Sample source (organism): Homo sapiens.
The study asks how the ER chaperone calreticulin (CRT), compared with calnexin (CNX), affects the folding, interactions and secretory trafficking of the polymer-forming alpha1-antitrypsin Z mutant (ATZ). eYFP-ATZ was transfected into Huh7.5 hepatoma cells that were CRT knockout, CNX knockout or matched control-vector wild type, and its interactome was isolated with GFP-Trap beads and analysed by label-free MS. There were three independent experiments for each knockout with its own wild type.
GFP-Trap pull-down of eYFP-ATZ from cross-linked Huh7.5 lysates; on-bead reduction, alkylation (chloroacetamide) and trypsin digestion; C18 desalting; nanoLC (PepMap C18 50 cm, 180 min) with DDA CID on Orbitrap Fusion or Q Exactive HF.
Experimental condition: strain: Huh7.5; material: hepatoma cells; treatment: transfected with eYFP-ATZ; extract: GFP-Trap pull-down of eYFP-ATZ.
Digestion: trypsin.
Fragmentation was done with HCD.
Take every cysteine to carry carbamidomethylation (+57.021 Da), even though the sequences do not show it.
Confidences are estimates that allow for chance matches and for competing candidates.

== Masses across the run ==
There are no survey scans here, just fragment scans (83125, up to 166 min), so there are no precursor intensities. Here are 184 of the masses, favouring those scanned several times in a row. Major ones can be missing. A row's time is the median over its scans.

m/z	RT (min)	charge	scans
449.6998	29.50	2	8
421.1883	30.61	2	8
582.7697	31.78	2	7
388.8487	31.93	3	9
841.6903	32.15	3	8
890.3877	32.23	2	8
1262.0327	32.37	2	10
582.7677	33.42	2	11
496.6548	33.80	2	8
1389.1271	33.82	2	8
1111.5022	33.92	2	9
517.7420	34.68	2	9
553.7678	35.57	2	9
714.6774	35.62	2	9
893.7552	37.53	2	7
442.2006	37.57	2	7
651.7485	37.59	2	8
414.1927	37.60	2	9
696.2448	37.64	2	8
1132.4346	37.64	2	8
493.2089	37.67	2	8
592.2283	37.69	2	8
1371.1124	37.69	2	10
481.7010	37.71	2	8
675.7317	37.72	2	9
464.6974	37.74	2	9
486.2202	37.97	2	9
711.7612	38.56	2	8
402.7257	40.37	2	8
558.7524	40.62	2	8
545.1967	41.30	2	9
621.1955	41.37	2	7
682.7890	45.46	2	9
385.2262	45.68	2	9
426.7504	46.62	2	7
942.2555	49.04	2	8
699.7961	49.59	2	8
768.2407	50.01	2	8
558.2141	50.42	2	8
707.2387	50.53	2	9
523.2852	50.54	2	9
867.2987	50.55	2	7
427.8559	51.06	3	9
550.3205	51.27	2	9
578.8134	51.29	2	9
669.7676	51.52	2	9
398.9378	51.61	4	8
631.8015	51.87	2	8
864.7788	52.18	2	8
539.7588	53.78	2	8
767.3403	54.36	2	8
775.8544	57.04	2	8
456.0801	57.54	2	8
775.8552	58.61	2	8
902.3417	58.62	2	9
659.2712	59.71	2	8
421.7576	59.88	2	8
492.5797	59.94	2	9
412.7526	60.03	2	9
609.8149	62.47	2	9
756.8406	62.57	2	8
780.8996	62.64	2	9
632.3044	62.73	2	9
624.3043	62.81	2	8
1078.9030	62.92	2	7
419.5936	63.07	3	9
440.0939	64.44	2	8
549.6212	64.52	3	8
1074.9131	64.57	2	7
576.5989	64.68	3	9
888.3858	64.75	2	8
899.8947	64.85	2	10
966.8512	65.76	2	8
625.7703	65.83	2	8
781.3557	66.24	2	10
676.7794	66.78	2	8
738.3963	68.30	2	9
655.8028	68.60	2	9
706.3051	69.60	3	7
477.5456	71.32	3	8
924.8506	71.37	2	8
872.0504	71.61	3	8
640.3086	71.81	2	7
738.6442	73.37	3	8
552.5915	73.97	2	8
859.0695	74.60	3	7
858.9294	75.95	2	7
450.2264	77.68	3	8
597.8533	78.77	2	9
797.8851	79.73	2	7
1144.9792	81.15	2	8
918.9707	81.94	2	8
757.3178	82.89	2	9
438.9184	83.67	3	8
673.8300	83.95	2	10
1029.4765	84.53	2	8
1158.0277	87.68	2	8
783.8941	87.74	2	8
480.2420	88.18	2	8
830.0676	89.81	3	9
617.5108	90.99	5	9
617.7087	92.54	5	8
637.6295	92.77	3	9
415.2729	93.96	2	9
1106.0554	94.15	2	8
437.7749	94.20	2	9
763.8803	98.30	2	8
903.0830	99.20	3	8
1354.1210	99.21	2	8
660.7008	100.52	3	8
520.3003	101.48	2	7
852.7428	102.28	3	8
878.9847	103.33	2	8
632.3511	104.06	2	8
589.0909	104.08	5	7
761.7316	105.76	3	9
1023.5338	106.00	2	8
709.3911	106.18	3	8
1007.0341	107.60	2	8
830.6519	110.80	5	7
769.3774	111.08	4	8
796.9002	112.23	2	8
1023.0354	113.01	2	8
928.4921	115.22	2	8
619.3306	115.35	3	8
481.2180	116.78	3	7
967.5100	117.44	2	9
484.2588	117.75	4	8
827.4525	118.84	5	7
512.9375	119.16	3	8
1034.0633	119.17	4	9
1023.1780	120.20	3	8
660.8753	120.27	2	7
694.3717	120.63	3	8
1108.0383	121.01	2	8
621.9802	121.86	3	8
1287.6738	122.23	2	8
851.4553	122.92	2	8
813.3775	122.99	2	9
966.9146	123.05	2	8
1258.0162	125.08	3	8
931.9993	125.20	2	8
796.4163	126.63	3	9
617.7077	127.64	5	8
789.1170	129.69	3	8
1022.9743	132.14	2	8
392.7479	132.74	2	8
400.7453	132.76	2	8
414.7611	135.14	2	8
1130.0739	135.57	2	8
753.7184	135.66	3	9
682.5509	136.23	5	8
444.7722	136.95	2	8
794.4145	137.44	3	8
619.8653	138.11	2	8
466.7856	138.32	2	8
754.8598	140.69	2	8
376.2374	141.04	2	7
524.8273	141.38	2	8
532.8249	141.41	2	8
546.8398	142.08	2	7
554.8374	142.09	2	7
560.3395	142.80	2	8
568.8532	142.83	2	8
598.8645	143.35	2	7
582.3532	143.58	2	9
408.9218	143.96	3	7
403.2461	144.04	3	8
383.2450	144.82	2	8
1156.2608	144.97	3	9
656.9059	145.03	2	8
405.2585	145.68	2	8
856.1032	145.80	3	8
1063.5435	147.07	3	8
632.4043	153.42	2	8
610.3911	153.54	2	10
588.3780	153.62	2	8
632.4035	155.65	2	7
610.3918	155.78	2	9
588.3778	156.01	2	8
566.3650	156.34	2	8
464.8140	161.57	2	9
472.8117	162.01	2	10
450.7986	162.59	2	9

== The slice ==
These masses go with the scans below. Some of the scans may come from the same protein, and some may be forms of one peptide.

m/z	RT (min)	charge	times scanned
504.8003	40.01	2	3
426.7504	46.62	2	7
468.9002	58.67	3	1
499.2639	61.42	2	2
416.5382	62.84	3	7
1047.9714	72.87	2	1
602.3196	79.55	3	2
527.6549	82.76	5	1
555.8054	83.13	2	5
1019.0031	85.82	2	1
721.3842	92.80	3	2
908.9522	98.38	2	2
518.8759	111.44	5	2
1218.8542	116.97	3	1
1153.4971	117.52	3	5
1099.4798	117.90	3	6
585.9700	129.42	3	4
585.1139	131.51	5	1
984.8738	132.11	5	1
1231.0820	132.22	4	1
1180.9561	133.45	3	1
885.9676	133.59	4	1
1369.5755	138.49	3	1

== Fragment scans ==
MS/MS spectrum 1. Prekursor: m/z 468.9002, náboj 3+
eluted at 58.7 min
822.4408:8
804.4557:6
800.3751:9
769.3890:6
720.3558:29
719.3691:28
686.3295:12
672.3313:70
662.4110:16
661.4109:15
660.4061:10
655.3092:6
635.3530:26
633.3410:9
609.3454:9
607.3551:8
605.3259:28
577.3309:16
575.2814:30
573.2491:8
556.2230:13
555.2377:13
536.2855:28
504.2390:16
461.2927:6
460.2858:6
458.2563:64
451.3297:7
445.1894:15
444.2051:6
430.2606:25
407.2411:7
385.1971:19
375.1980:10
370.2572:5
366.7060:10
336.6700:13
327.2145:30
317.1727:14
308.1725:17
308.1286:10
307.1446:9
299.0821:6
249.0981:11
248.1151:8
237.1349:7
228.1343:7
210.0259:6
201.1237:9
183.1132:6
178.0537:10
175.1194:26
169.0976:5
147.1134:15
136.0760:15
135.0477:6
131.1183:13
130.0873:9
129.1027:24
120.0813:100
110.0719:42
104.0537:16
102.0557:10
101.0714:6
Leading candidate: RLGMFNIQ[Deamidated]HCK - 0.85; alternatively other - 0.15
Ion assignments: 104.05 imm(M); 110.07 imm(H); 120.08 imm(F); 129.10 y1-18; 130.09 y1-17; 147.11 y1; 307.14 y2; 327.21 b3; 430.26 a4; 444.21 y3; 458.26 b4; 555.24 y4-18; 556.22 y4-17; 573.25 y4; 577.33 a5; 605.33 b5; 686.33 y5; 719.37 b6; 800.38 y6

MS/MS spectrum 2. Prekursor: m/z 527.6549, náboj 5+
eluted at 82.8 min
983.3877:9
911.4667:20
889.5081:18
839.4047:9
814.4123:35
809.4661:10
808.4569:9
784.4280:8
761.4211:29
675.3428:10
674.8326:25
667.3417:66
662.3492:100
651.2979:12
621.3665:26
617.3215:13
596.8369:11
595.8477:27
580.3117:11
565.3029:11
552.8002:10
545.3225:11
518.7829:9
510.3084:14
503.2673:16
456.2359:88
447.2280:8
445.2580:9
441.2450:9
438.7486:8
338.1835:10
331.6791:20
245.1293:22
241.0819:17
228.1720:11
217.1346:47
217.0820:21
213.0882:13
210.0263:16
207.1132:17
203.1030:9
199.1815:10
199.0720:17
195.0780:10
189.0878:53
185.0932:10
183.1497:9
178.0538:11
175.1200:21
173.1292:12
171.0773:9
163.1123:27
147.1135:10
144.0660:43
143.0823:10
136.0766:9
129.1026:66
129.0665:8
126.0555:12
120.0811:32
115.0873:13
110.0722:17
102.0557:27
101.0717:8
Leading candidate: DTEEEDFHVDQVTTVKVPMMKR - 0.90
Ion assignments: 101.07 imm(Q); 102.06 imm(E); 110.07 imm(H); 120.08 imm(F); 175.12 y1; 189.09 a2; 199.07 b2-18; 217.08 b2; 331.68 y5^2; 445.26 y7^2; 545.32 y9^2; 565.30 y4; 595.85 y10^2; 662.35 y5; 761.42 y6; 889.51 y7
Another precursor seems to contribute: AAPFSLEYR/2 at m/z 527.27, with 143.08 b2; 338.18 y2; 580.31 y4; 667.34 y5; 814.41 y6; 911.47 y7

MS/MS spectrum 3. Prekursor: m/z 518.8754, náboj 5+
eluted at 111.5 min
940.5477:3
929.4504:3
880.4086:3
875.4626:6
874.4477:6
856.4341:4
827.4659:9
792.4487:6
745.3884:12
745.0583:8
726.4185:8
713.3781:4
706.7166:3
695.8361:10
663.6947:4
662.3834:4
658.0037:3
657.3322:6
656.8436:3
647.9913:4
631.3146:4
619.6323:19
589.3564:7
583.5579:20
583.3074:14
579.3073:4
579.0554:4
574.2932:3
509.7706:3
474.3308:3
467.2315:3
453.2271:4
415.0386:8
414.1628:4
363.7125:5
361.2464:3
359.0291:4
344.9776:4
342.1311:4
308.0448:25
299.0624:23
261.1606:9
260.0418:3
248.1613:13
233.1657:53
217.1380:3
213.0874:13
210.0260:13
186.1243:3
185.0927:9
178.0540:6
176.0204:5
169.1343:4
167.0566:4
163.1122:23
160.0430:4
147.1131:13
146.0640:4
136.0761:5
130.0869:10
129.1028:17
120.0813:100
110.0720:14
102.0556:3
Leading candidate: FLPDEGKLQHLENELTHDIITK - 0.99
Ion assignments: 102.06 imm(E); 110.07 imm(H); 120.08 imm(F); 129.10 y1-18; 130.09 y1-17; 147.11 y1; 185.09 int. PD-28; 186.12 int. GK; 213.09 int. PD; 233.17 a2; 248.16 y2; 261.16 b2; 342.13 int. PDE; 361.25 y3; 363.71 y6^2; 474.33 y4; 583.31 b10^2; 589.36 y5; 656.84 y11^2; 663.69 y17^3; 706.72 y18^3; 713.38 y12^2; 726.42 y6; 745.06 y19^3; 745.39 y19^3 iso1; 827.47 y7; 940.55 y8

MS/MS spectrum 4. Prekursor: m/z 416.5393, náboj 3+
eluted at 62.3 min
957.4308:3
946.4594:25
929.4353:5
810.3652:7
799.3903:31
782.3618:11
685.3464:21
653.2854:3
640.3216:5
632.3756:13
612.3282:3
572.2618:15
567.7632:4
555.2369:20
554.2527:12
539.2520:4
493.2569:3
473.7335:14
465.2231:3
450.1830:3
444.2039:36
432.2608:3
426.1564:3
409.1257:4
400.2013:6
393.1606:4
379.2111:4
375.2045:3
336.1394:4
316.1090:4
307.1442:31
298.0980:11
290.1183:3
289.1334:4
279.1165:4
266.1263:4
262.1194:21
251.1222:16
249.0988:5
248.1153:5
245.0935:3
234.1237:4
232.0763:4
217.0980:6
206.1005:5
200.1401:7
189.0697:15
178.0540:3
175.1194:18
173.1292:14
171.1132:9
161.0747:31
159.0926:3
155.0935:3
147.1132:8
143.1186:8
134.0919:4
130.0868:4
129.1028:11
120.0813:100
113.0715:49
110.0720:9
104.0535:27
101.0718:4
Relative to scan 1, the neutral mass is about 157.08 Da lighter. Recurring here: scan 1's y1, y2 and y3.
Leading candidate: LGMFNIQHCK - 0.99
Ion assignments: 101.07 imm(Q); 104.05 imm(M); 110.07 imm(H); 120.08 imm(F); 129.10 y1-18; 130.09 y1-17; 143.12 a2; 147.11 y1; 161.07 int. GM-28; 171.11 b2; 189.07 int. GM; 234.12 int. FN-28; 251.12 int. MF-28; 262.12 int. FN; 266.13 int. QH; 279.12 int. MF; 289.13 y2-18; 290.12 y2-17; 298.10 int. HC; 307.14 y2; 336.14 int. GMF; 375.20 int. FNI; 379.21 int. IQH; 393.16 int. MFN; 400.20 y6^2; 426.16 int. QHC; 444.20 y3; 450.18 int. GMFN; 465.22 y7-17^2; 473.73 y7^2; 493.26 int. NIQH; 539.25 y8^2; 554.25 y4-18; 555.24 y4-17; 567.76 y9^2; 572.26 y4; 685.35 y5; 782.36 y6-17; 799.39 y6; 929.44 y7-17; 946.46 y7

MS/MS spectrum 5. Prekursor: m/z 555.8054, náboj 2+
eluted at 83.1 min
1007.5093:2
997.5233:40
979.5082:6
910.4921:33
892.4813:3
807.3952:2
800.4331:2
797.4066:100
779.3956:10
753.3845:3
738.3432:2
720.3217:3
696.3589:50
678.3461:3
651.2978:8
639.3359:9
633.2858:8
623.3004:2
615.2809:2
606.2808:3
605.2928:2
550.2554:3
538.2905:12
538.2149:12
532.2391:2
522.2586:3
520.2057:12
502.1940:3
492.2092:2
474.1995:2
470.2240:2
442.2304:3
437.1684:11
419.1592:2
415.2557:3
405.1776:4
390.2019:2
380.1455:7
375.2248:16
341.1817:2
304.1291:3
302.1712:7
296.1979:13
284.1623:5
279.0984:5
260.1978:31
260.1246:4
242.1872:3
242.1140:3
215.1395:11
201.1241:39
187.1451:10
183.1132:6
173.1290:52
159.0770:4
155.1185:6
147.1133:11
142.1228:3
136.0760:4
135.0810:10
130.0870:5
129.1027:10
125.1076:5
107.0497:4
Leading candidate: LSITGTYDLK - 0.99
Ion assignments: 129.10 y1-18; 130.09 y1-17; 136.08 imm(Y); 147.11 y1; 159.08 int. TG; 173.13 a2; 183.11 b2-18; 187.15 int. IT-28; 201.12 b2; 215.14 int. IT; 242.11 int. TGT-18; 242.19 y2-18; 260.12 int. TGT; 260.20 y2; 279.10 int. YD; 284.16 int. SIT-18; 296.20 b3-18; 302.17 int. SIT; 375.22 y3; 380.15 int. TYD; 390.20 y7-18^2; 415.26 b4; 437.17 int. GTYD; 538.29 y4; 639.34 y5; 678.35 y6-18; 696.36 y6; 779.40 y7-18; 797.41 y7; 892.48 y8-18; 910.49 y8; 979.51 y9-18; 997.52 y9

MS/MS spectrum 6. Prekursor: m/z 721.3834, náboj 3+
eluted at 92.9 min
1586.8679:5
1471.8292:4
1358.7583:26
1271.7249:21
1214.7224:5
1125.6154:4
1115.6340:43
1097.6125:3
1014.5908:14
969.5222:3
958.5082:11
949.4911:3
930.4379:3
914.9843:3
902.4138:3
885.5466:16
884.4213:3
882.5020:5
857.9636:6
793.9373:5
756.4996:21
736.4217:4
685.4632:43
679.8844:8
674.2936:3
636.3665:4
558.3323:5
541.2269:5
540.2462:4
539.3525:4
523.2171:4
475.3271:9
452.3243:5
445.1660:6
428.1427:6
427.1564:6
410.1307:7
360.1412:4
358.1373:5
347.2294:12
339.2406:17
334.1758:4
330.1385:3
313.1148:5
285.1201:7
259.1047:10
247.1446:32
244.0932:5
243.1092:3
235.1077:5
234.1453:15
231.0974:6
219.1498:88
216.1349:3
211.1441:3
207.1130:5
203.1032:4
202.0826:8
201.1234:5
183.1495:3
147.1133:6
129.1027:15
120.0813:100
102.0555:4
Leading candidate: VFSNGADLSGVTEEAPLKLSK - 0.99
Ion assignments: 102.06 imm(E); 120.08 imm(F); 129.10 y1-18; 147.11 y1; 183.15 int. PL-28; 201.12 int. LS; 202.08 int. SN; 203.10 int. TE-28; 207.11 int. FS-28; 211.14 int. PL; 216.13 y2-18; 219.15 a2; 231.10 int. TE; 234.15 y2; 235.11 int. FS; 243.11 int. NGA; 244.09 int. GAD; 247.14 b2; 259.10 int. SNG; 334.18 b3; 339.24 int. PLK; 347.23 y3; 358.14 int. NGAD; 360.14 int. TEE; 452.32 int. PLKL; 475.33 y4; 636.37 y12^2; 679.88 y13^2; 685.46 y6; 736.42 y14^2; 756.50 y7; 793.94 y15^2; 857.96 y17^2; 885.55 y8; 914.98 y18^2; 930.44 b10-18; 949.49 y19-18^2; 958.51 y19^2; 1014.59 y9; 1097.61 y10-18; 1115.63 y10; 1271.72 y12; 1358.76 y13; 1471.83 y14; 1586.87 y15

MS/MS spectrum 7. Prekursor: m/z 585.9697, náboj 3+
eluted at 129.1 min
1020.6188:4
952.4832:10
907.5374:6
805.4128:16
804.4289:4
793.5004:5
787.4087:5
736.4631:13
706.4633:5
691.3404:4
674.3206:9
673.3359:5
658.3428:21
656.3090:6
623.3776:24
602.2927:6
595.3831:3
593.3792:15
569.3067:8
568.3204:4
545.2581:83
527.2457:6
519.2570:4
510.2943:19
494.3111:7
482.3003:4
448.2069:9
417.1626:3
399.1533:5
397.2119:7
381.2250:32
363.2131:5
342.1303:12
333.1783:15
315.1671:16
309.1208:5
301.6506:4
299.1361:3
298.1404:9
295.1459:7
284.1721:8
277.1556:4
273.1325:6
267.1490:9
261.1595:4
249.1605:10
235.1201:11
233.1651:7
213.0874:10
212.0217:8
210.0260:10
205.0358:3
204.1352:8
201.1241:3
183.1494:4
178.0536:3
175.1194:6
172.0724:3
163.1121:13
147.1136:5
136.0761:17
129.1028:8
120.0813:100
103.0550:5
Leading candidate: YLGNATAIFFLPDEGK - 0.99
Ion assignments: 120.08 imm(F); 129.10 y1-18; 136.08 imm(Y); 147.11 y1; 172.07 int. GN; 204.14 y2; 213.09 int. PD; 233.17 int. IF-28; 249.16 a2; 261.16 int. IF; 267.15 int. FF-28; 273.13 y5^2; 277.16 b2; 295.15 int. FF; 315.17 y3-18; 333.18 y3; 342.13 int. PDE; 399.15 int. PDEG; 448.21 y4; 519.26 b5; 527.25 y5-18; 545.26 y5; 602.29 b6-18; 658.34 y6; 673.34 b7-18; 674.32 b7-17; 691.34 b7; 787.41 b8-17; 804.43 b8; 805.41 y7; 952.48 y8
Another precursor seems to contribute: IPAEVLILNSIVLPHK/3 at m/z 586.03, with 284.17 y2; 381.23 y3; 494.31 y4; 510.29 b5; 593.38 y5; 623.38 b6; 706.46 y6; 736.46 b7; 793.50 y7; 907.54 y8; 1020.62 y9

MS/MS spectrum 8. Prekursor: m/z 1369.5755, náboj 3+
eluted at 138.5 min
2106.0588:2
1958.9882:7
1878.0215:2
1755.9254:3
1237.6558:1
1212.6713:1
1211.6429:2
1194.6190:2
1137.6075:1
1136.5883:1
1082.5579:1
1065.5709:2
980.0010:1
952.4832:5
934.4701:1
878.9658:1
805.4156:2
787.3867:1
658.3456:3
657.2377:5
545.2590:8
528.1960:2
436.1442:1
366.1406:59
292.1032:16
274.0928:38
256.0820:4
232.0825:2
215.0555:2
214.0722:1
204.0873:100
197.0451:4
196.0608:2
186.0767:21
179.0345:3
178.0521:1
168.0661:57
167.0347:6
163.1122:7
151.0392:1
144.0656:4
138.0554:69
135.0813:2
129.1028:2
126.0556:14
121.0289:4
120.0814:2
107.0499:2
Leading candidate: YLGNATAIFFLPDEGK with an N-glycan of about 2351 Da, composition not settled - 0.90
Ion assignments: 120.08 imm(F); 129.10 y1-18; 138.06 ox HexNAc fragment; 144.07 ox HexNAc fragment; 168.07 ox HexNAc-2H2O; 186.08 ox HexNAc-H2O; 204.09 ox HexNAc; 366.14 ox HexHexNAc; 528.20 ox Hex2HexNAc; 545.26 y5; 658.35 y6; 805.42 y7; 934.47 b9-17; 952.48 y8; 980.00 Y1^2; 1065.57 y9; 1194.62 b11-17; 1211.64 b11; 1237.66 y11; 1755.93 Y0; 1958.99 Y1

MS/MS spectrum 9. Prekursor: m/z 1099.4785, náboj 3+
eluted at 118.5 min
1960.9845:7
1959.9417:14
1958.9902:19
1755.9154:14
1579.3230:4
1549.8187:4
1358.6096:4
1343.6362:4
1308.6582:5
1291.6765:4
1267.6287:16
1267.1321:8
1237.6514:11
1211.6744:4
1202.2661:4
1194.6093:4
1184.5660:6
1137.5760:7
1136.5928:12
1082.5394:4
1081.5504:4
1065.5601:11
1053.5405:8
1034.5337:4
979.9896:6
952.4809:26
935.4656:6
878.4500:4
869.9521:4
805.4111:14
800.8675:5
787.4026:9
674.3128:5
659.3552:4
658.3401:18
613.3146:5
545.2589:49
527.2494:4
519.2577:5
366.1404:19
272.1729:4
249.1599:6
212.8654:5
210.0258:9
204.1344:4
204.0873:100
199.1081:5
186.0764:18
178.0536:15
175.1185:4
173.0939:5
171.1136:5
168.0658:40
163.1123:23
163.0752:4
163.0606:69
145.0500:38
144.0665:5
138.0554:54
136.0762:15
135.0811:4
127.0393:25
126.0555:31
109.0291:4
Leading candidate: YLGN[Glycan:HexNAc2Hex7]ATAIFFLPDEGK - 0.90
Ion assignments: 136.08 imm(Y); 138.06 ox HexNAc fragment; 144.07 ox HexNAc fragment; 168.07 ox HexNAc-2H2O; 171.11 int. LG; 173.09 int. AT; 186.08 ox HexNAc-H2O; 204.09 ox HexNAc; 204.13 y2; 249.16 a2; 366.14 ox HexHexNAc; 519.26 b5; 527.25 y5-18; 545.26 y5; 658.34 y6; 674.31 b7-17; 787.40 b8-17; 805.41 y7; 878.45 Y0^2; 935.47 y8-17; 952.48 y8; 979.99 Y1^2; 1065.56 y9; 1081.55 b10-17; 1136.59 y10; 1194.61 b11-17; 1237.65 y11; 1291.68 b12-17; 1755.92 Y0; 1958.99 Y1

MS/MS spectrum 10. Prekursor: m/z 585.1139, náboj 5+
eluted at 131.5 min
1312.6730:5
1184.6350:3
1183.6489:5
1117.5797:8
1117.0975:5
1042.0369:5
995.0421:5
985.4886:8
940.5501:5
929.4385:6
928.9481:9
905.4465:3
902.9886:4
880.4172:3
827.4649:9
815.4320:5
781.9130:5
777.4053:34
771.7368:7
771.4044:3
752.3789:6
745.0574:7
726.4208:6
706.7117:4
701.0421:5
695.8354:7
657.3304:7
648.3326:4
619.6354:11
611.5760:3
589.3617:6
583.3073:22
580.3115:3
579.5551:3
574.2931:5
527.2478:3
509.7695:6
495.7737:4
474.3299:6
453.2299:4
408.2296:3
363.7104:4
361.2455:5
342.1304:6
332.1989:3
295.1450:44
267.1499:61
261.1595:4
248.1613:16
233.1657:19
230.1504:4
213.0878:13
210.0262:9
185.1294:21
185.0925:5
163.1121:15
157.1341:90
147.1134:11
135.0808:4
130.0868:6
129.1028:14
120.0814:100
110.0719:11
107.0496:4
Compared with scan 3, the neutral mass is about 331.19 Da heavier. Recurring here: scan 3's y4, y5, y6, y6^2, y7, y8, y18^3 and y19^3.
Leading candidate: AIFFLPDEGKLQHLENELTHDIITK - 0.99
Ion assignments: 110.07 imm(H); 120.08 imm(F); 129.10 y1-18; 130.09 y1-17; 147.11 y1; 157.13 a2; 185.09 int. PD-28; 185.13 b2; 213.09 int. PD; 230.15 y2-18; 233.17 int. IF-28; 248.16 y2; 261.16 int. IF; 267.15 int. FF-28; 295.15 int. FF; 332.20 b3; 342.13 int. PDE; 361.25 y3; 363.71 y6^2; 408.23 int. IFF; 474.33 y4; 527.25 int. PDEGK; 580.31 b15^3; 583.31 y10-18^2; 589.36 y5; 648.33 y11-17^2; 706.71 y18^3; 726.42 y6; 745.06 y19^3; 777.41 y20^3; 781.91 y13^2; 827.46 y7; 940.55 y8; 995.04 y17^2; 1183.65 y10; 1312.67 y11

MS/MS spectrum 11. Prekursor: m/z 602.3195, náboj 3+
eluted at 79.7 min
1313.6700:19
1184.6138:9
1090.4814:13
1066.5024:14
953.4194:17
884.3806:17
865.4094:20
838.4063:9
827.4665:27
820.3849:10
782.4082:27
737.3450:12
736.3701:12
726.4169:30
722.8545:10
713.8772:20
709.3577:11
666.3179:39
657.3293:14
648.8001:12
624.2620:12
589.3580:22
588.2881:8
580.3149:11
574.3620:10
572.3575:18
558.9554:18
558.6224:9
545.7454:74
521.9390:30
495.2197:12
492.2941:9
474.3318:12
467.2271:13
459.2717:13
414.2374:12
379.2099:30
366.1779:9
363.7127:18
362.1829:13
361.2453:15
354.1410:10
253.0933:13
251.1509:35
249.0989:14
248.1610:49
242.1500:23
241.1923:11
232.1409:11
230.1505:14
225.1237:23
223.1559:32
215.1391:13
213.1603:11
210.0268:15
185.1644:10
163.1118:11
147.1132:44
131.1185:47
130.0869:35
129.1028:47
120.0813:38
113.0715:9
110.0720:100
Against scan 3, the neutral mass is about 785.40 Da lighter. Recurring here: scan 3's y1, y2, y3, y4, y5, y6, y6^2 and y7.
Leading candidate: LQHLEN[Deamidated]ELTHDIITK - 0.99
Ion assignments: 110.07 imm(H); 129.10 y1-18; 130.09 y1-17; 147.11 y1; 215.14 int. LT; 223.16 int. HL-28; 225.12 b2-17; 230.15 y2-18; 242.15 b2; 248.16 y2; 251.15 int. HL; 253.09 int. HD; 354.14 int. THD; 361.25 y3; 362.18 b3-17; 363.71 y6^2; 366.18 int. HDI; 379.21 b3; 414.24 y7^2; 467.23 int. LTHD; 474.33 y4; 492.29 b4; 495.22 int. HLEN[Deamidated]; 521.94 y13^3; 589.36 y5; 657.33 y11^2; 666.32 b11^2; 713.88 y12^2; 722.85 b12^2; 726.42 y6; 736.37 b6; 782.41 y13^2; 827.47 y7; 865.41 b7; 1184.61 y10; 1313.67 y11

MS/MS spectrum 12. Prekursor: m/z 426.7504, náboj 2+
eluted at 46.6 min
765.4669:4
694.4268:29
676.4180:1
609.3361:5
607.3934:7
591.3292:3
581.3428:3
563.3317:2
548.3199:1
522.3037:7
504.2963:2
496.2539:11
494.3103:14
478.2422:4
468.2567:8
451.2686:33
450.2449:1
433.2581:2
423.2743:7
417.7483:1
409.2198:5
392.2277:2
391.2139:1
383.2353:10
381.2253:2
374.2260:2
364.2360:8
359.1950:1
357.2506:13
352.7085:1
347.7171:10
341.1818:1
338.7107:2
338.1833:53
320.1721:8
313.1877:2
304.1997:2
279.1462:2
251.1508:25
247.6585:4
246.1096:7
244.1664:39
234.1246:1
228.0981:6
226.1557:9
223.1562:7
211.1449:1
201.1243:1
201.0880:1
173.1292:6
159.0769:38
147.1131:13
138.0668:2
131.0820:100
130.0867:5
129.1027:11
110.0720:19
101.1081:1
Leading candidate: SASLHLPK - 0.99
Ion assignments: 101.11 imm(K); 110.07 imm(H); 129.10 y1-18; 130.09 y1-17; 131.08 a2; 147.11 y1; 159.08 b2; 173.13 int. SL-28; 201.12 int. SL; 211.14 int. LP; 223.16 int. LH-28; 226.16 y2-18; 228.10 b3-18; 244.17 y2; 246.11 b3; 247.66 y4^2; 251.15 int. LH; 304.20 y5^2; 320.17 int. SLH-18; 338.18 int. SLH; 338.71 y6-18^2; 341.18 b4-18; 347.72 y6^2; 357.25 y3; 359.20 b4; 364.24 int. LHL; 374.23 y7-18^2; 383.24 y7^2; 409.22 int. ASLH; 417.75 p-18^2; 451.27 int. SLHL; 468.26 a5; 478.24 b5-18; 494.31 y4; 496.25 b5; 581.34 a6; 591.33 b6-18; 607.39 y5; 609.34 b6; 676.42 y6-18; 694.43 y6; 765.47 y7

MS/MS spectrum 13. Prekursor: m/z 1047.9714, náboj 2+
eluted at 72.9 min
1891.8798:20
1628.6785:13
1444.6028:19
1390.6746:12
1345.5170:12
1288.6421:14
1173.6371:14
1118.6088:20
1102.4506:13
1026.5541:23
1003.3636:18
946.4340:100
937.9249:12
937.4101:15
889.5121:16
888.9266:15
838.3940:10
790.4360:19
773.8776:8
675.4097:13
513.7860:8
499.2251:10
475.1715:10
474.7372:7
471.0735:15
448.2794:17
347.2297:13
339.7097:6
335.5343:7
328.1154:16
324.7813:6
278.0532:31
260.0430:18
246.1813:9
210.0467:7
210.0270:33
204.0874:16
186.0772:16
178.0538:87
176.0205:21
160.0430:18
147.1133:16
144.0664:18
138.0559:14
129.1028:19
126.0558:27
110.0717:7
Leading candidate: DTEEEDFHVDQVTTVK with O-linked sugar of composition HexNAc1 (+203.079 Da) (unlocalised) - 0.90
Ion assignments: 110.07 imm(H); 129.10 y1-18; 138.06 ox HexNAc fragment; 144.07 ox HexNAc fragment; 147.11 y1; 186.08 ox HexNAc-H2O; 204.09 ox HexNAc; 246.18 y2; 328.12 b3-18; 347.23 y3; 448.28 y4; 475.17 b4; 513.79 y9^2; 675.41 y6; 773.88 y13^2; 790.44 y7; 838.39 y14^2; 888.93 y15^2; 889.51 y8; 946.43 Y0^2; 1003.36 b8; 1026.55 y9; 1102.45 b9; 1173.64 y10; 1288.64 y11; 1345.52 b11; 1444.60 b12; 1628.68 b14-18; 1891.88 Y0

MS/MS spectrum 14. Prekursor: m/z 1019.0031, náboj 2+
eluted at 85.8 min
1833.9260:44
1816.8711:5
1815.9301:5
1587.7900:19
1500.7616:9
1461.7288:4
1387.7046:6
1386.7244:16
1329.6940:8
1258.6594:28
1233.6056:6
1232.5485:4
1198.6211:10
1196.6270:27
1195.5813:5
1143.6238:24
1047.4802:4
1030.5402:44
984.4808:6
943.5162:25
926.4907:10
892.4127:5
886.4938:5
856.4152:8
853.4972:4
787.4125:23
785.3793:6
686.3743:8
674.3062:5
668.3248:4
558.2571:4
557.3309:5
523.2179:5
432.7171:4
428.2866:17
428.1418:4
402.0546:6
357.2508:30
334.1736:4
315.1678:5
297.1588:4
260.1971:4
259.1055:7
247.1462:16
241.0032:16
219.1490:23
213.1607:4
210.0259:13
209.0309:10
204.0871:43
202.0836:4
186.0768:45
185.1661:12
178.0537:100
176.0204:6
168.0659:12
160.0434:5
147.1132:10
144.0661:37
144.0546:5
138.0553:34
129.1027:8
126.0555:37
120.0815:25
Leading candidate: VFSNGADLSGVTEEAPLK plus O-linked sugar of composition HexNAc1 (+203.079 Da), site not determined - 0.90
Ion assignments: 120.08 imm(F); 129.10 y1-18; 138.06 ox HexNAc fragment; 144.07 ox HexNAc fragment; 147.11 y1; 168.07 ox HexNAc-2H2O; 186.08 ox HexNAc-H2O; 202.08 int. SN; 204.09 ox HexNAc; 219.15 a2; 247.15 b2; 259.11 int. SNG; 260.20 y2; 334.17 b3; 357.25 y3; 428.29 y4; 557.33 y5; 686.37 y6; 785.38 y16-18^2; 787.41 y7; 886.49 y8; 926.49 y9-17; 943.52 y9; 1030.54 y10; 1143.62 y11; 1258.66 y12; 1329.69 y13; 1386.72 y14; 1500.76 y15; 1587.79 y16; 1833.93 Y0

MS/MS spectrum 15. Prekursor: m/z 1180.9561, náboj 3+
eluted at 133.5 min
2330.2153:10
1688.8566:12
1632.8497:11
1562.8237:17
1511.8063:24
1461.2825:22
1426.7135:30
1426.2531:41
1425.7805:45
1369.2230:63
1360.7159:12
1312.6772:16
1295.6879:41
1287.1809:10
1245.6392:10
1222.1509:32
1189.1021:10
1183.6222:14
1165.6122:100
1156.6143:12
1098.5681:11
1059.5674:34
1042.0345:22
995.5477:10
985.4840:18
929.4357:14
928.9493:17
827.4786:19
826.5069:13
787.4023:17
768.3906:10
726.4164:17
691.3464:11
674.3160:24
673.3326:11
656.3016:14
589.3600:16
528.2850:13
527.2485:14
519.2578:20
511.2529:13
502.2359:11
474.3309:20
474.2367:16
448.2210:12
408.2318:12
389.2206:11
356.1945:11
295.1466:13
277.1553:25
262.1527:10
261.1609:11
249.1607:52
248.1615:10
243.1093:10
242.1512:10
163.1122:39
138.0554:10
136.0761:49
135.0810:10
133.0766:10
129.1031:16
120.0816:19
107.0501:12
Compared with scan 10, this peptide measures about 619.31 Da heavier. Shared peaks include that scan's y2, y4, y5, y6 and y11.
Leading candidate: YLGNATAIFFLPDEGKLQHLENELTHDIITK - 0.99
Ion assignments: 120.08 imm(F); 129.10 y1-18; 136.08 imm(Y); 242.15 int. LQ; 243.11 int. GNA; 248.16 y2; 249.16 a2; 261.16 int. IF; 277.16 b2; 295.15 int. FF; 356.19 int. LGNA; 408.23 int. IFF; 448.22 b4; 474.33 y4; 502.24 b5-17; 519.26 b5; 527.25 int. PDEGK; 589.36 y5; 673.33 b7-18; 674.32 b7-17; 691.35 b7; 726.42 y6; 787.40 b8-17; 1059.57 y18^2; 1098.57 b10; 1156.61 y20-18^2; 1165.61 y20^2; 1183.62 y10; 1222.15 y21^2; 1287.18 y22-17^2; 1295.69 y22^2; 1312.68 y11; 1360.72 y23-17^2; 1369.22 y23^2; 1425.78 y12; 1461.28 y25^2; 1511.81 y26^2; 1562.82 y13; 1632.85 y29^2; 1688.86 b30-18^2; 2330.22 y20

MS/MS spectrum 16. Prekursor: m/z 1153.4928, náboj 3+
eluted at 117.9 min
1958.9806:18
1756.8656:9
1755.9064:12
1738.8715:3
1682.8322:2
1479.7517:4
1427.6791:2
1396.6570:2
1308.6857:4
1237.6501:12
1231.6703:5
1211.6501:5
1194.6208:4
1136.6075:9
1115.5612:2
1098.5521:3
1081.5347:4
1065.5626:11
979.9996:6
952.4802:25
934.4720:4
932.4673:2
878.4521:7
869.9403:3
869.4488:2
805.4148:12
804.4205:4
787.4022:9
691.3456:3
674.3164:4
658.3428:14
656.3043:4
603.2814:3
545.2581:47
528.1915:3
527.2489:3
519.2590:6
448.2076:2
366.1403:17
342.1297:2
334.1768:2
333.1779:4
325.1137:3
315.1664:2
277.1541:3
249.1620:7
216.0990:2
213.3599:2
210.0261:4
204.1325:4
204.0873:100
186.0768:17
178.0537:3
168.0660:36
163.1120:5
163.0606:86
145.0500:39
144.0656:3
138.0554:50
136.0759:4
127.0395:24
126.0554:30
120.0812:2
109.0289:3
Leading candidate: YLGN[Glycan:HexNAc2Hex8]ATAIFFLPDEGK - 0.90
Ion assignments: 120.08 imm(F); 136.08 imm(Y); 138.06 ox HexNAc fragment; 144.07 ox HexNAc fragment; 168.07 ox HexNAc-2H2O; 186.08 ox HexNAc-H2O; 204.09 ox HexNAc; 204.13 y2; 249.16 a2; 277.15 b2; 315.17 y3-18; 333.18 y3; 334.18 b3; 342.13 int. PDE; 366.14 ox HexHexNAc; 448.21 y4; 519.26 b5; 527.25 y5-18; 528.19 ox Hex2HexNAc; 545.26 y5; 603.28 b6-17; 658.34 y6; 674.32 b7-17; 691.35 b7; 787.40 b8-17; 804.42 b8; 805.41 y7; 878.45 Y0^2; 934.47 b9-17; 952.48 y8; 980.00 Y1^2; 1065.56 y9; 1081.53 b10-17; 1098.55 b10; 1136.61 y10; 1194.62 b11-17; 1211.65 b11; 1237.65 y11; 1308.69 b12; 1479.75 y14; 1755.91 Y0; 1958.98 Y1

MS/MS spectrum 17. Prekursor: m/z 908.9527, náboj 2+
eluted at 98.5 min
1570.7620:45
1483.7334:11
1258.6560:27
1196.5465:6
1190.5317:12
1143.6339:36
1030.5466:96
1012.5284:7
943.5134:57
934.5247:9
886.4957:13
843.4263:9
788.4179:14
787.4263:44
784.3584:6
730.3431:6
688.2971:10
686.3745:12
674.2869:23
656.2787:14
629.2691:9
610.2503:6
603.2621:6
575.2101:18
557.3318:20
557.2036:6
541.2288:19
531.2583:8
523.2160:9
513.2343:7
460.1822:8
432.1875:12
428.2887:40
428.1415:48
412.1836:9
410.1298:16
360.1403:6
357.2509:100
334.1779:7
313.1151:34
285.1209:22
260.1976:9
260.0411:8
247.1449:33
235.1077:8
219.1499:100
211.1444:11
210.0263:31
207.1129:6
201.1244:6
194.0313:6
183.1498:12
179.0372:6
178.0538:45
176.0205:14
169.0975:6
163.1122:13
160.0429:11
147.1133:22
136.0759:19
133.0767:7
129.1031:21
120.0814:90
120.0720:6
Relative to scan 6, this peptide measures about 345.24 Da lighter. Recurring here: scan 6's b2, b3 and y1.
Leading candidate: VFSN[Ammonia-loss]GADLSGVTEEAPLK - 0.70; alternatively other - 0.30
Ion assignments: 120.08 imm(F); 129.10 y1-18; 147.11 y1; 169.10 int. AP; 183.15 int. PL-28; 201.12 int. LS; 207.11 int. FS-28; 211.14 int. PL; 219.15 a2; 235.11 int. FS; 247.14 b2; 260.20 y2; 313.12 int. SN[Ammonia-loss]GA; 334.18 b3; 357.25 y3; 360.14 int. TEE; 428.29 y4; 557.33 y5; 674.29 b7; 686.37 y6; 787.43 y7; 886.50 y8; 943.51 y9; 1012.53 y10-18; 1030.55 y10; 1143.63 y11; 1258.66 y12; 1483.73 y15; 1570.76 y16

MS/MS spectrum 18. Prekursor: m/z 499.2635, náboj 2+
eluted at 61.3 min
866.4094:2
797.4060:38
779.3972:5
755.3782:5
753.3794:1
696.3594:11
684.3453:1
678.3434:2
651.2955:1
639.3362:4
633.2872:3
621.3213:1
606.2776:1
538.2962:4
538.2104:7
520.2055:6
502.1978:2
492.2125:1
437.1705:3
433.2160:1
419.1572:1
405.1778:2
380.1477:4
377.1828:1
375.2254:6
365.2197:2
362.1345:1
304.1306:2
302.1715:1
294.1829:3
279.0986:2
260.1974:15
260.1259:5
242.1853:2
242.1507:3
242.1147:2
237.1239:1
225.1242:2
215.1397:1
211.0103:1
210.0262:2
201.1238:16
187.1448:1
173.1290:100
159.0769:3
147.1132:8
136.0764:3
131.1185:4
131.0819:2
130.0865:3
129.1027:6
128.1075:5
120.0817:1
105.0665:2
Against scan 5, the neutral mass is about 113.08 Da lighter. Shared peaks include scan 5's y1, y2, y3, y5, y6 and y7. Shifted by that mass: scan 5's b4 to 302.17 (b3 here).
Leading candidate: SITGTYDLK - 0.99
Ion assignments: 129.10 y1-18; 130.09 y1-17; 131.08 int. TG-28; 136.08 imm(Y); 147.11 y1; 159.08 int. TG; 173.13 a2; 187.14 int. IT-28; 201.12 b2; 215.14 int. IT; 242.11 int. TGT-18; 242.19 y2-18; 260.13 int. TGT; 260.20 y2; 279.10 int. YD; 302.17 b3; 362.13 int. TYD-18; 375.23 y3; 380.15 int. TYD; 437.17 int. GTYD; 621.32 y5-18; 639.34 y5; 678.34 y6-18; 696.36 y6; 779.40 y7-18; 797.41 y7

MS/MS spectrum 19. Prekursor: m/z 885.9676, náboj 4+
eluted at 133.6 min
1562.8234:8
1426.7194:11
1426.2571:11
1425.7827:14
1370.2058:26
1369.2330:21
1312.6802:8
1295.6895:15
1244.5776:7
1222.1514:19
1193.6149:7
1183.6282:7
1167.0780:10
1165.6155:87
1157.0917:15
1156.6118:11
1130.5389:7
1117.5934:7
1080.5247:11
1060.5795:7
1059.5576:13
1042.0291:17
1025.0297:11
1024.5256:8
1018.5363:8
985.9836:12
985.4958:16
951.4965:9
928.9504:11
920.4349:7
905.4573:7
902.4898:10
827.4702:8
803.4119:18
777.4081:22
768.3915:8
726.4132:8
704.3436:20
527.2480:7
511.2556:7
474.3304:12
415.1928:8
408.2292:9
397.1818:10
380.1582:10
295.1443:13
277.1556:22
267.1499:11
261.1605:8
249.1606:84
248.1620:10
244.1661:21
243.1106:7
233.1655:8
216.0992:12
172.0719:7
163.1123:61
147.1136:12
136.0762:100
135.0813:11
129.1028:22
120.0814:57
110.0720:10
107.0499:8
Same neutral mass as scan 15, at another charge and at about the same time. Recurring here: scan 15's y11, y12, y13, y18^2, y20^2, y21^2, y22^2 and y23^2.
Leading candidate: YLGNATAIFFLPDEGKLQHLENELTHDIITK - 0.99
Ion assignments: 110.07 imm(H); 120.08 imm(F); 129.10 y1-18; 136.08 imm(Y); 147.11 y1; 172.07 int. GN; 233.17 int. IF-28; 243.11 int. GNA; 248.16 y2; 249.16 a2; 261.16 int. IF; 267.15 int. FF-28; 277.16 b2; 295.14 int. FF; 408.23 int. IFF; 474.33 y4; 527.25 int. PDEGK; 726.41 y6; 777.41 y20^3; 827.47 y7; 902.49 y15^2; 905.46 b24^3; 951.50 b9; 1059.56 y18^2; 1156.61 y20-18^2; 1157.09 y20-17^2; 1165.62 y20^2; 1183.63 y10; 1222.15 y21^2; 1295.69 y22^2; 1312.68 y11; 1369.23 y23^2; 1425.78 y12; 1562.82 y13

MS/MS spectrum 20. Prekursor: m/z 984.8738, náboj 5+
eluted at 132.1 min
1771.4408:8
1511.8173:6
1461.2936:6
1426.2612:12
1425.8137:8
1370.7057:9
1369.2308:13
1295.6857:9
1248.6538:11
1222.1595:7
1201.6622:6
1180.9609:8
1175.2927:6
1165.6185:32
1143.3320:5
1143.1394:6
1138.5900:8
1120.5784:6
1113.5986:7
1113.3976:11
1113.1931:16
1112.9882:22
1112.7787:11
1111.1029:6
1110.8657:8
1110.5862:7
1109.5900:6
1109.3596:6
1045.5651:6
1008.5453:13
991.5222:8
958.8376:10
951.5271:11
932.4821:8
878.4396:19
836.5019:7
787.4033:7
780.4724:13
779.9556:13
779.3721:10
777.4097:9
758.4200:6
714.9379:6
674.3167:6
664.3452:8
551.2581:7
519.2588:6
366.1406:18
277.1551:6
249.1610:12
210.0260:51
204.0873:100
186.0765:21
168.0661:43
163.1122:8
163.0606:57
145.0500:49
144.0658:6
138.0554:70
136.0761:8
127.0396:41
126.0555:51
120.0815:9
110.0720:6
Leading candidate: YLGN[Glycan:HexNAc2Hex6]ATAIFFLPDEGKLQHLENELTHDIITK with an M+1 precursor - 0.90
Ion assignments: 110.07 imm(H); 120.08 imm(F); 136.08 imm(Y); 138.06 ox HexNAc fragment; 144.07 ox HexNAc fragment; 168.07 ox HexNAc-2H2O; 186.08 ox HexNAc-H2O; 204.09 ox HexNAc; 249.16 a2; 277.16 b2; 366.14 ox HexHexNAc; 519.26 b5; 674.32 b7-17; 777.41 y20^3; 787.40 b8-17; 1165.62 y20^2; 1180.96 Y0^3; 1222.16 y21^2; 1248.65 Y1^3; 1295.69 y22^2; 1369.23 y23^2; 1461.29 y25^2; 1511.82 y26^2

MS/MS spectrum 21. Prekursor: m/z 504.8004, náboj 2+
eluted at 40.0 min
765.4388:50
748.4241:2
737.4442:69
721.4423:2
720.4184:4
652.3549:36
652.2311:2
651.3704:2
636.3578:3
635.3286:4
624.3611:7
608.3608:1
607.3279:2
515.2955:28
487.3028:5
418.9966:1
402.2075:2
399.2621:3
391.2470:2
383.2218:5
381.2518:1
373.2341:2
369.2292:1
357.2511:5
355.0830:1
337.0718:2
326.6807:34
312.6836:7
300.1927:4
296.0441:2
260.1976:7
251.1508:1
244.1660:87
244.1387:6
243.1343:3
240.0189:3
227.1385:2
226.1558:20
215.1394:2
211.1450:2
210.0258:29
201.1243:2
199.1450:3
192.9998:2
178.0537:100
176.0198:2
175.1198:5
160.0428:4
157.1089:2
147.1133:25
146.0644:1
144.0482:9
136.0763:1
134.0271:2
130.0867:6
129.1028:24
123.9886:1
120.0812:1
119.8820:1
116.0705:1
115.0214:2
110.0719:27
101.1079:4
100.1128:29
Compared with scan 12, the neutral mass is about 156.10 Da heavier. Recurring here: scan 12's y1, y2 and y3. Shifted by that mass: scan 12's b3 to 402.21 (b4 here), b4 to 515.30 (b5 here), b5 to 652.35 (b6 here), b6 to 765.44 (b7 here).
Leading candidate: RSASLHLPK - 0.99
Ion assignments: 101.11 imm(K); 110.07 imm(H); 129.10 y1-18; 130.09 y1-17; 147.11 y1; 201.12 int. SL; 211.15 int. LP; 226.16 y2-18; 227.14 y2-17; 244.14 b2; 244.17 y2; 251.15 int. LH; 326.68 b6^2; 357.25 y3; 383.22 b7^2; 402.21 b4; 487.30 a5; 515.30 b5; 624.36 a6; 635.33 b6-17; 652.35 b6; 737.44 a7; 765.44 b7

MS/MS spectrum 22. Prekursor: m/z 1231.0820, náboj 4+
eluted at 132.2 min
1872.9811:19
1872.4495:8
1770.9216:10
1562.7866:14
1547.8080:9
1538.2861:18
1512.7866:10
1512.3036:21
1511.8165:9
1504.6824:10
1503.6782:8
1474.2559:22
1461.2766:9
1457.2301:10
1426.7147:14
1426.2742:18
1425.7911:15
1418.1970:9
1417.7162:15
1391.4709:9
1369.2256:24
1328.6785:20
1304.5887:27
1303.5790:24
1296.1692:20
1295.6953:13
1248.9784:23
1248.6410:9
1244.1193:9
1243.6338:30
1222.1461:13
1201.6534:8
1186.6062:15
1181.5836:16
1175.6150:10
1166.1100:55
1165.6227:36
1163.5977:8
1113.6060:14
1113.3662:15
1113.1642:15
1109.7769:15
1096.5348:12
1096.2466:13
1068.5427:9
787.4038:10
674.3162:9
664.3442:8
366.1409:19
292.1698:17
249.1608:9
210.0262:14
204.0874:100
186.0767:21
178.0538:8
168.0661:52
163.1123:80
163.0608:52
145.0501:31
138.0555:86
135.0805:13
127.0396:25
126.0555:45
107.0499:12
Leading candidate: YLGN[Glycan:HexNAc2Hex6]ATAIFFLPDEGKLQHLENELTHDIITK with an M+2 precursor - 0.90
Ion assignments: 138.06 ox HexNAc fragment; 168.07 ox HexNAc-2H2O; 186.08 ox HexNAc-H2O; 204.09 ox HexNAc; 249.16 a2; 366.14 ox HexHexNAc; 674.32 b7-17; 787.40 b8-17; 1068.54 Y4^4; 1165.62 y20^2; 1222.15 y21^2; 1248.64 Y1^3; 1248.98 Y1^3 iso1; 1295.70 y22^2; 1369.23 y23^2; 1461.28 y25^2; 1511.82 y26^2; 1538.29 y27-18^2; 1562.79 y13; 1770.92 Y0^2; 1872.45 Y1^2

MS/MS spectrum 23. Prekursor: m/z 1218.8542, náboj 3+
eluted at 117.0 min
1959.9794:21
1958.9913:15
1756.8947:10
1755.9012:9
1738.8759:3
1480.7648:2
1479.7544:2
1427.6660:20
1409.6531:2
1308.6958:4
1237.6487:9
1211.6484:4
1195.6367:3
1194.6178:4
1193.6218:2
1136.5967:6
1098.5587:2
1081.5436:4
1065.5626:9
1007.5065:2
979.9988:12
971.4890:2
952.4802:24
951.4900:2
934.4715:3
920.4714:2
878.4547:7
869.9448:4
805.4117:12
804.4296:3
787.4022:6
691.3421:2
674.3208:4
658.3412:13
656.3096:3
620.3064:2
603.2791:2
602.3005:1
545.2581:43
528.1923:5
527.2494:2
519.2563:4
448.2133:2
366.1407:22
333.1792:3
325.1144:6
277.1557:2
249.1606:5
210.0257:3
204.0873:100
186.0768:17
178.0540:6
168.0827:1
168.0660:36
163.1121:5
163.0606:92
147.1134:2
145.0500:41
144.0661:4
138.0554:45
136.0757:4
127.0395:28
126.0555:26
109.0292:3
Leading candidate: YLGNATAIFFLPDEGK carrying about 1898 Da of N-glycan of unsettled composition, taking the precursor as the M+1 isotope peak - 0.90
Ion assignments: 136.08 imm(Y); 138.06 ox HexNAc fragment; 144.07 ox HexNAc fragment; 147.11 y1; 168.07 ox HexNAc-2H2O; 186.08 ox HexNAc-H2O; 204.09 ox HexNAc; 249.16 a2; 277.16 b2; 333.18 y3; 366.14 ox HexHexNAc; 519.26 b5; 527.25 y5-18; 528.19 ox Hex2HexNAc; 545.26 y5; 602.30 b6-18; 603.28 b6-17; 620.31 b6; 658.34 y6; 674.32 b7-17; 691.34 b7; 787.40 b8-17; 804.43 b8; 805.41 y7; 878.45 Y0^2; 934.47 b9-17; 951.49 b9; 952.48 y8; 980.00 Y1^2; 1065.56 y9; 1081.54 b10-17; 1098.56 b10; 1136.60 y10; 1194.62 b11-17; 1211.65 b11; 1237.65 y11; 1308.70 b12; 1479.75 y14; 1480.76 y14 iso1; 1755.90 Y0; 1756.89 Y0 iso1; 1958.99 Y1; 1959.98 Y1 iso1

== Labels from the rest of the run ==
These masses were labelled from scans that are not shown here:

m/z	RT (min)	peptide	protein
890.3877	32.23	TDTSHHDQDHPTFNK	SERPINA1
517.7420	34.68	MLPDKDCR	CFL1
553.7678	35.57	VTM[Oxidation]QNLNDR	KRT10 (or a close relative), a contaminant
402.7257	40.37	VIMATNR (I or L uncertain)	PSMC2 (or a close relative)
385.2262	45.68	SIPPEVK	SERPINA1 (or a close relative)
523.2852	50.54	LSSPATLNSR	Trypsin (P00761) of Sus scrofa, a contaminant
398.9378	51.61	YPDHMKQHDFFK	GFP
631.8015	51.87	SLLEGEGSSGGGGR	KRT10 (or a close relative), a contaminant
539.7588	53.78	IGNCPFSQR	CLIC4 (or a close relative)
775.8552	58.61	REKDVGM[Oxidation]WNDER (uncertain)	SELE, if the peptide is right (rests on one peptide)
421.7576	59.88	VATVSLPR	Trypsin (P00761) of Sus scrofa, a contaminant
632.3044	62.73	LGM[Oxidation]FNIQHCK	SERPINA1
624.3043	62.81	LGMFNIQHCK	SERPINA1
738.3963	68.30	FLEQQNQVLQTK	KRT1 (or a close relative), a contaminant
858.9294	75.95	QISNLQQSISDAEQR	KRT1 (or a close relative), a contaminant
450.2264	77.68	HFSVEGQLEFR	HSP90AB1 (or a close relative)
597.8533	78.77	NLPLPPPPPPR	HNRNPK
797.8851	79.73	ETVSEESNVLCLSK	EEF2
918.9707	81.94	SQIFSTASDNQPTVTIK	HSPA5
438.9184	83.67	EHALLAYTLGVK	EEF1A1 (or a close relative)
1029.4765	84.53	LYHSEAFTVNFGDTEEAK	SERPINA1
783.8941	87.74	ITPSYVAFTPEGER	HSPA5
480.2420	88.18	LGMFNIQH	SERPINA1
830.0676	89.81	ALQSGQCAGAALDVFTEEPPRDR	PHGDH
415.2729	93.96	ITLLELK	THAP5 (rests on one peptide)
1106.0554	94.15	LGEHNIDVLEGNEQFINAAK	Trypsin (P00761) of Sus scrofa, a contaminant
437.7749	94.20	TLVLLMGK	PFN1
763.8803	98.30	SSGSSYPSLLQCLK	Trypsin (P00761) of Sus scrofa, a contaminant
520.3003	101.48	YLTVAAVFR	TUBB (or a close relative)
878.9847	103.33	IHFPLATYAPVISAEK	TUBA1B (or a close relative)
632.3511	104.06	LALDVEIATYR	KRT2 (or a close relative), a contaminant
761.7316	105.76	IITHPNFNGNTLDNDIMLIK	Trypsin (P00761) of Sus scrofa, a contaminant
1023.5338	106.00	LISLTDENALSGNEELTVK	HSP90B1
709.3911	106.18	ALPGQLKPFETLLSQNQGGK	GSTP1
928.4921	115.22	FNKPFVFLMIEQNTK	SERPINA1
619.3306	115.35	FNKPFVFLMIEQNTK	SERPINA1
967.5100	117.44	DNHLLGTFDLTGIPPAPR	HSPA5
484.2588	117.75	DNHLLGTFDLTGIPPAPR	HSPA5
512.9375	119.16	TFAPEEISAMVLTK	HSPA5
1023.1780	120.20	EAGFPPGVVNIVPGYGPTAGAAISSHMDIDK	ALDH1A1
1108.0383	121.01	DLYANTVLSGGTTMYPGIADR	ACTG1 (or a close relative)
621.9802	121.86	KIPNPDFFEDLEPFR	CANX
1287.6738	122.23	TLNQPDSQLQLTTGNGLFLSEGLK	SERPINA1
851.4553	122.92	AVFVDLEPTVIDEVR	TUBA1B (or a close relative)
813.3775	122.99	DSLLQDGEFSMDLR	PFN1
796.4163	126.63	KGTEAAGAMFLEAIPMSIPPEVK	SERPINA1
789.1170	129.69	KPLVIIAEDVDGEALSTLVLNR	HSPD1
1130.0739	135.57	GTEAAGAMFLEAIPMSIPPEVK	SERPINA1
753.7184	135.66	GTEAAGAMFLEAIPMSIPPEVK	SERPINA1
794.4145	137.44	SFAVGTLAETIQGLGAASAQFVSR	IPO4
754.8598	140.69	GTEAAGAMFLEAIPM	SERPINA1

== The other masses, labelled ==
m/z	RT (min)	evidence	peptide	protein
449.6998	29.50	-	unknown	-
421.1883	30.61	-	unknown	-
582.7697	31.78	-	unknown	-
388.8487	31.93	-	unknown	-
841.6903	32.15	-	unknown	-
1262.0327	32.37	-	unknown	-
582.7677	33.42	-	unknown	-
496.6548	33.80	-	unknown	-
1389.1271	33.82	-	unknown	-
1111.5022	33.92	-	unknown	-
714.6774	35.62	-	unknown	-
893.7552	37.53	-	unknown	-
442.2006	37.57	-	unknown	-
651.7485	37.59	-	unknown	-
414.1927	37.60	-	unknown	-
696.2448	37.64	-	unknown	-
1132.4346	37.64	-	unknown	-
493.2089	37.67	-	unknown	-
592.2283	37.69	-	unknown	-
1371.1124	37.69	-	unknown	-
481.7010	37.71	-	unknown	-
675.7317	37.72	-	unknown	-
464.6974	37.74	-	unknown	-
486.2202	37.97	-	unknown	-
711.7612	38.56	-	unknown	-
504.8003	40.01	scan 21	RSASLHLPK	SERPINA1
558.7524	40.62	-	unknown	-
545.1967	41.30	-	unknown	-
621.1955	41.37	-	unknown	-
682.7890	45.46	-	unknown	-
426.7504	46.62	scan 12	SASLHLPK	SERPINA1
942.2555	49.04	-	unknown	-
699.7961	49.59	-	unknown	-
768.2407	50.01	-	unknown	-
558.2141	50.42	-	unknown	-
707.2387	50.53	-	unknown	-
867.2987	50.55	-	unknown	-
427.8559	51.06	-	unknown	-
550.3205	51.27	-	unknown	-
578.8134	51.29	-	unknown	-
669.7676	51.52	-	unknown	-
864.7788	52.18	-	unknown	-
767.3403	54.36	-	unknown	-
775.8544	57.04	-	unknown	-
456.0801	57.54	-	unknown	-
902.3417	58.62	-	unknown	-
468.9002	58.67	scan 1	RLGMFNIQ[Deamidated]HCK	SERPINA1
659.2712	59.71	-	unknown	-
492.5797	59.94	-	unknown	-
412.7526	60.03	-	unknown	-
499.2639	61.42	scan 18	SITGTYDLK	SERPINA1
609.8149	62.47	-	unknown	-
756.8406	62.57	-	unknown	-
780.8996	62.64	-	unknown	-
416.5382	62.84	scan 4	LGMFNIQHCK	SERPINA1
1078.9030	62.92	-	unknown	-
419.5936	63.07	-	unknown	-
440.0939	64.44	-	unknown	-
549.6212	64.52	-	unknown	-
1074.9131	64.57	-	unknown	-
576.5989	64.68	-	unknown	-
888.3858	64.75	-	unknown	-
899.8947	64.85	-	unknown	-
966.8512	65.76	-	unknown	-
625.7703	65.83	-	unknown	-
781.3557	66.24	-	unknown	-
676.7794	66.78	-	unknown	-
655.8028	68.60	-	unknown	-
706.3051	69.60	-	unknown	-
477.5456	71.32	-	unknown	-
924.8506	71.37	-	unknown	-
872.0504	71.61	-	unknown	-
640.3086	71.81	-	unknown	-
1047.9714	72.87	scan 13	DTEEEDFHVDQVTTVK with O-linked sugar of composition HexNAc1 (+203.079 Da); the site is not settled	SERPINA1
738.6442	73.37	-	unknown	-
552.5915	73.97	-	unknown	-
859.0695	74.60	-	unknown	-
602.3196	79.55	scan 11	LQHLEN[Deamidated]ELTHDIITK	SERPINA1
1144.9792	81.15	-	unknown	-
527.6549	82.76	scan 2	DTEEEDFHVDQVTTVKVPMMKR	SERPINA1
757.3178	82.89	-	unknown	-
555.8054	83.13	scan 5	LSITGTYDLK	SERPINA1
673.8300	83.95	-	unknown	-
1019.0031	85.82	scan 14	VFSNGADLSGVTEEAPLK and O-linked sugar of composition HexNAc1 (+203.079 Da), position not fixed by the fragments	SERPINA1
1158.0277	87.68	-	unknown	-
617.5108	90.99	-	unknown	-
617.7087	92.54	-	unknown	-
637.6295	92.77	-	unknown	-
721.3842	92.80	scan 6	VFSNGADLSGVTEEAPLKLSK	SERPINA1
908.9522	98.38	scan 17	VFSN[Ammonia-loss]GADLSGVTEEAPLK (uncertain)	SERPINA1, if the peptide is right
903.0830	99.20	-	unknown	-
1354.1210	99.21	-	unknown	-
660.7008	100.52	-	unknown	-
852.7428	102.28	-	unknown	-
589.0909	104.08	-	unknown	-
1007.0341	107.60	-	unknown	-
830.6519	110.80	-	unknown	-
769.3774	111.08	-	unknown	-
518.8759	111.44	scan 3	FLPDEGKLQHLENELTHDIITK	SERPINA1
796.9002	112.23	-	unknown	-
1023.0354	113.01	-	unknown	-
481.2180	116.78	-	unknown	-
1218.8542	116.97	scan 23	YLGNATAIFFLPDEGK carrying about 1898 Da of N-glycan of unsettled composition, taking the precursor as the M+1 isotope peak	SERPINA1
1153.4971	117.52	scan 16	YLGN[Glycan:HexNAc2Hex8]ATAIFFLPDEGK	SERPINA1
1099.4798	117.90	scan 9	YLGN[Glycan:HexNAc2Hex7]ATAIFFLPDEGK	SERPINA1
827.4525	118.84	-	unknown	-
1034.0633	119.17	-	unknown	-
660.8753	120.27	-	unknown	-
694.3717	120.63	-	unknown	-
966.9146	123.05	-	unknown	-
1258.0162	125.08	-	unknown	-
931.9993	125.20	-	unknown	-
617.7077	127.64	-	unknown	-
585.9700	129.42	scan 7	YLGNATAIFFLPDEGK	SERPINA1
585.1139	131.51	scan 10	AIFFLPDEGKLQHLENELTHDIITK	SERPINA1
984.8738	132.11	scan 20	YLGN[Glycan:HexNAc2Hex6]ATAIFFLPDEGKLQHLENELTHDIITK with an M+1 precursor	SERPINA1
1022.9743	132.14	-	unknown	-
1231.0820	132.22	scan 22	YLGN[Glycan:HexNAc2Hex6]ATAIFFLPDEGKLQHLENELTHDIITK with an M+2 precursor	SERPINA1
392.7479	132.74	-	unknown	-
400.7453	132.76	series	probably a PEG-type polymer or detergent, one of a series 44.026 Da apart in neutral mass	-
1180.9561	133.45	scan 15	YLGNATAIFFLPDEGKLQHLENELTHDIITK	SERPINA1
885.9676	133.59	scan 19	YLGNATAIFFLPDEGKLQHLENELTHDIITK	SERPINA1
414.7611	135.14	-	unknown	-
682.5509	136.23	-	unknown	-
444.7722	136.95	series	probably a PEG-type polymer or detergent, one of a series 44.026 Da apart in neutral mass	-
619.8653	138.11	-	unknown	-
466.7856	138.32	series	probably a PEG-type polymer or detergent, one of a series 44.026 Da apart in neutral mass	-
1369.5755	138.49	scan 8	YLGNATAIFFLPDEGK, glycosylated (about 2351 Da of glycan, composition uncertain)	SERPINA1
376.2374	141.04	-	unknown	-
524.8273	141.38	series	probably a PEG-type polymer or detergent, one of a series 44.026 Da apart in neutral mass	-
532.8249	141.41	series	probably a PEG-type polymer or detergent, one of a series 44.026 Da apart in neutral mass	-
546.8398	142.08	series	probably a PEG-type polymer or detergent, one of a series 44.026 Da apart in neutral mass	-
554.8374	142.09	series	probably a PEG-type polymer or detergent, one of a series 44.026 Da apart in neutral mass	-
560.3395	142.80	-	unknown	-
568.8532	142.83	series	probably a PEG-type polymer or detergent, one of a series 44.026 Da apart in neutral mass	-
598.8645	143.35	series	probably a PEG-type polymer or detergent, one of a series 44.026 Da apart in neutral mass	-
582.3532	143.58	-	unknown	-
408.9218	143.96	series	probably a PEG-type polymer or detergent, one of a series 44.026 Da apart in neutral mass	-
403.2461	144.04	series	probably a PEG-type polymer or detergent, one of a series 44.026 Da apart in neutral mass	-
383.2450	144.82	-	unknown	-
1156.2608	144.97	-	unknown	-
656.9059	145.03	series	probably a PEG-type polymer or detergent, one of a series 44.026 Da apart in neutral mass	-
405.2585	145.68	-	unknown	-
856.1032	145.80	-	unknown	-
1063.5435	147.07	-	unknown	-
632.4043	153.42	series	probably a PEG-type polymer or detergent, one of a series 44.026 Da apart in neutral mass	-
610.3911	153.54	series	probably a PEG-type polymer or detergent, one of a series 44.026 Da apart in neutral mass	-
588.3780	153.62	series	probably a PEG-type polymer or detergent, one of a series 44.026 Da apart in neutral mass	-
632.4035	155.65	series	probably a PEG-type polymer or detergent, one of a series 44.026 Da apart in neutral mass	-
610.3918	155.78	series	probably a PEG-type polymer or detergent, one of a series 44.026 Da apart in neutral mass	-
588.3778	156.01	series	probably a PEG-type polymer or detergent, one of a series 44.026 Da apart in neutral mass	-
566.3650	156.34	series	probably a PEG-type polymer or detergent, one of a series 44.026 Da apart in neutral mass	-
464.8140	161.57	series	probably a PEG-type polymer or detergent, one of a series 44.026 Da apart in neutral mass	-
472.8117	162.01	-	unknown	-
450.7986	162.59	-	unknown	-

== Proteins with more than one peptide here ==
- Scans 1, 2, 3, 4, 5, 6, 7, 8, 9, 10, 11, 12, 13, 14, 15, 16, 18, 19, 20, 21, 22 and 23: 15 peptides of Alpha-1-antitrypsin (SERPINA1, P01009). These scans cover residues 226-257, 268-298, 306-324 and 335-355 of its 418 residues. Scan 17 may belong here too.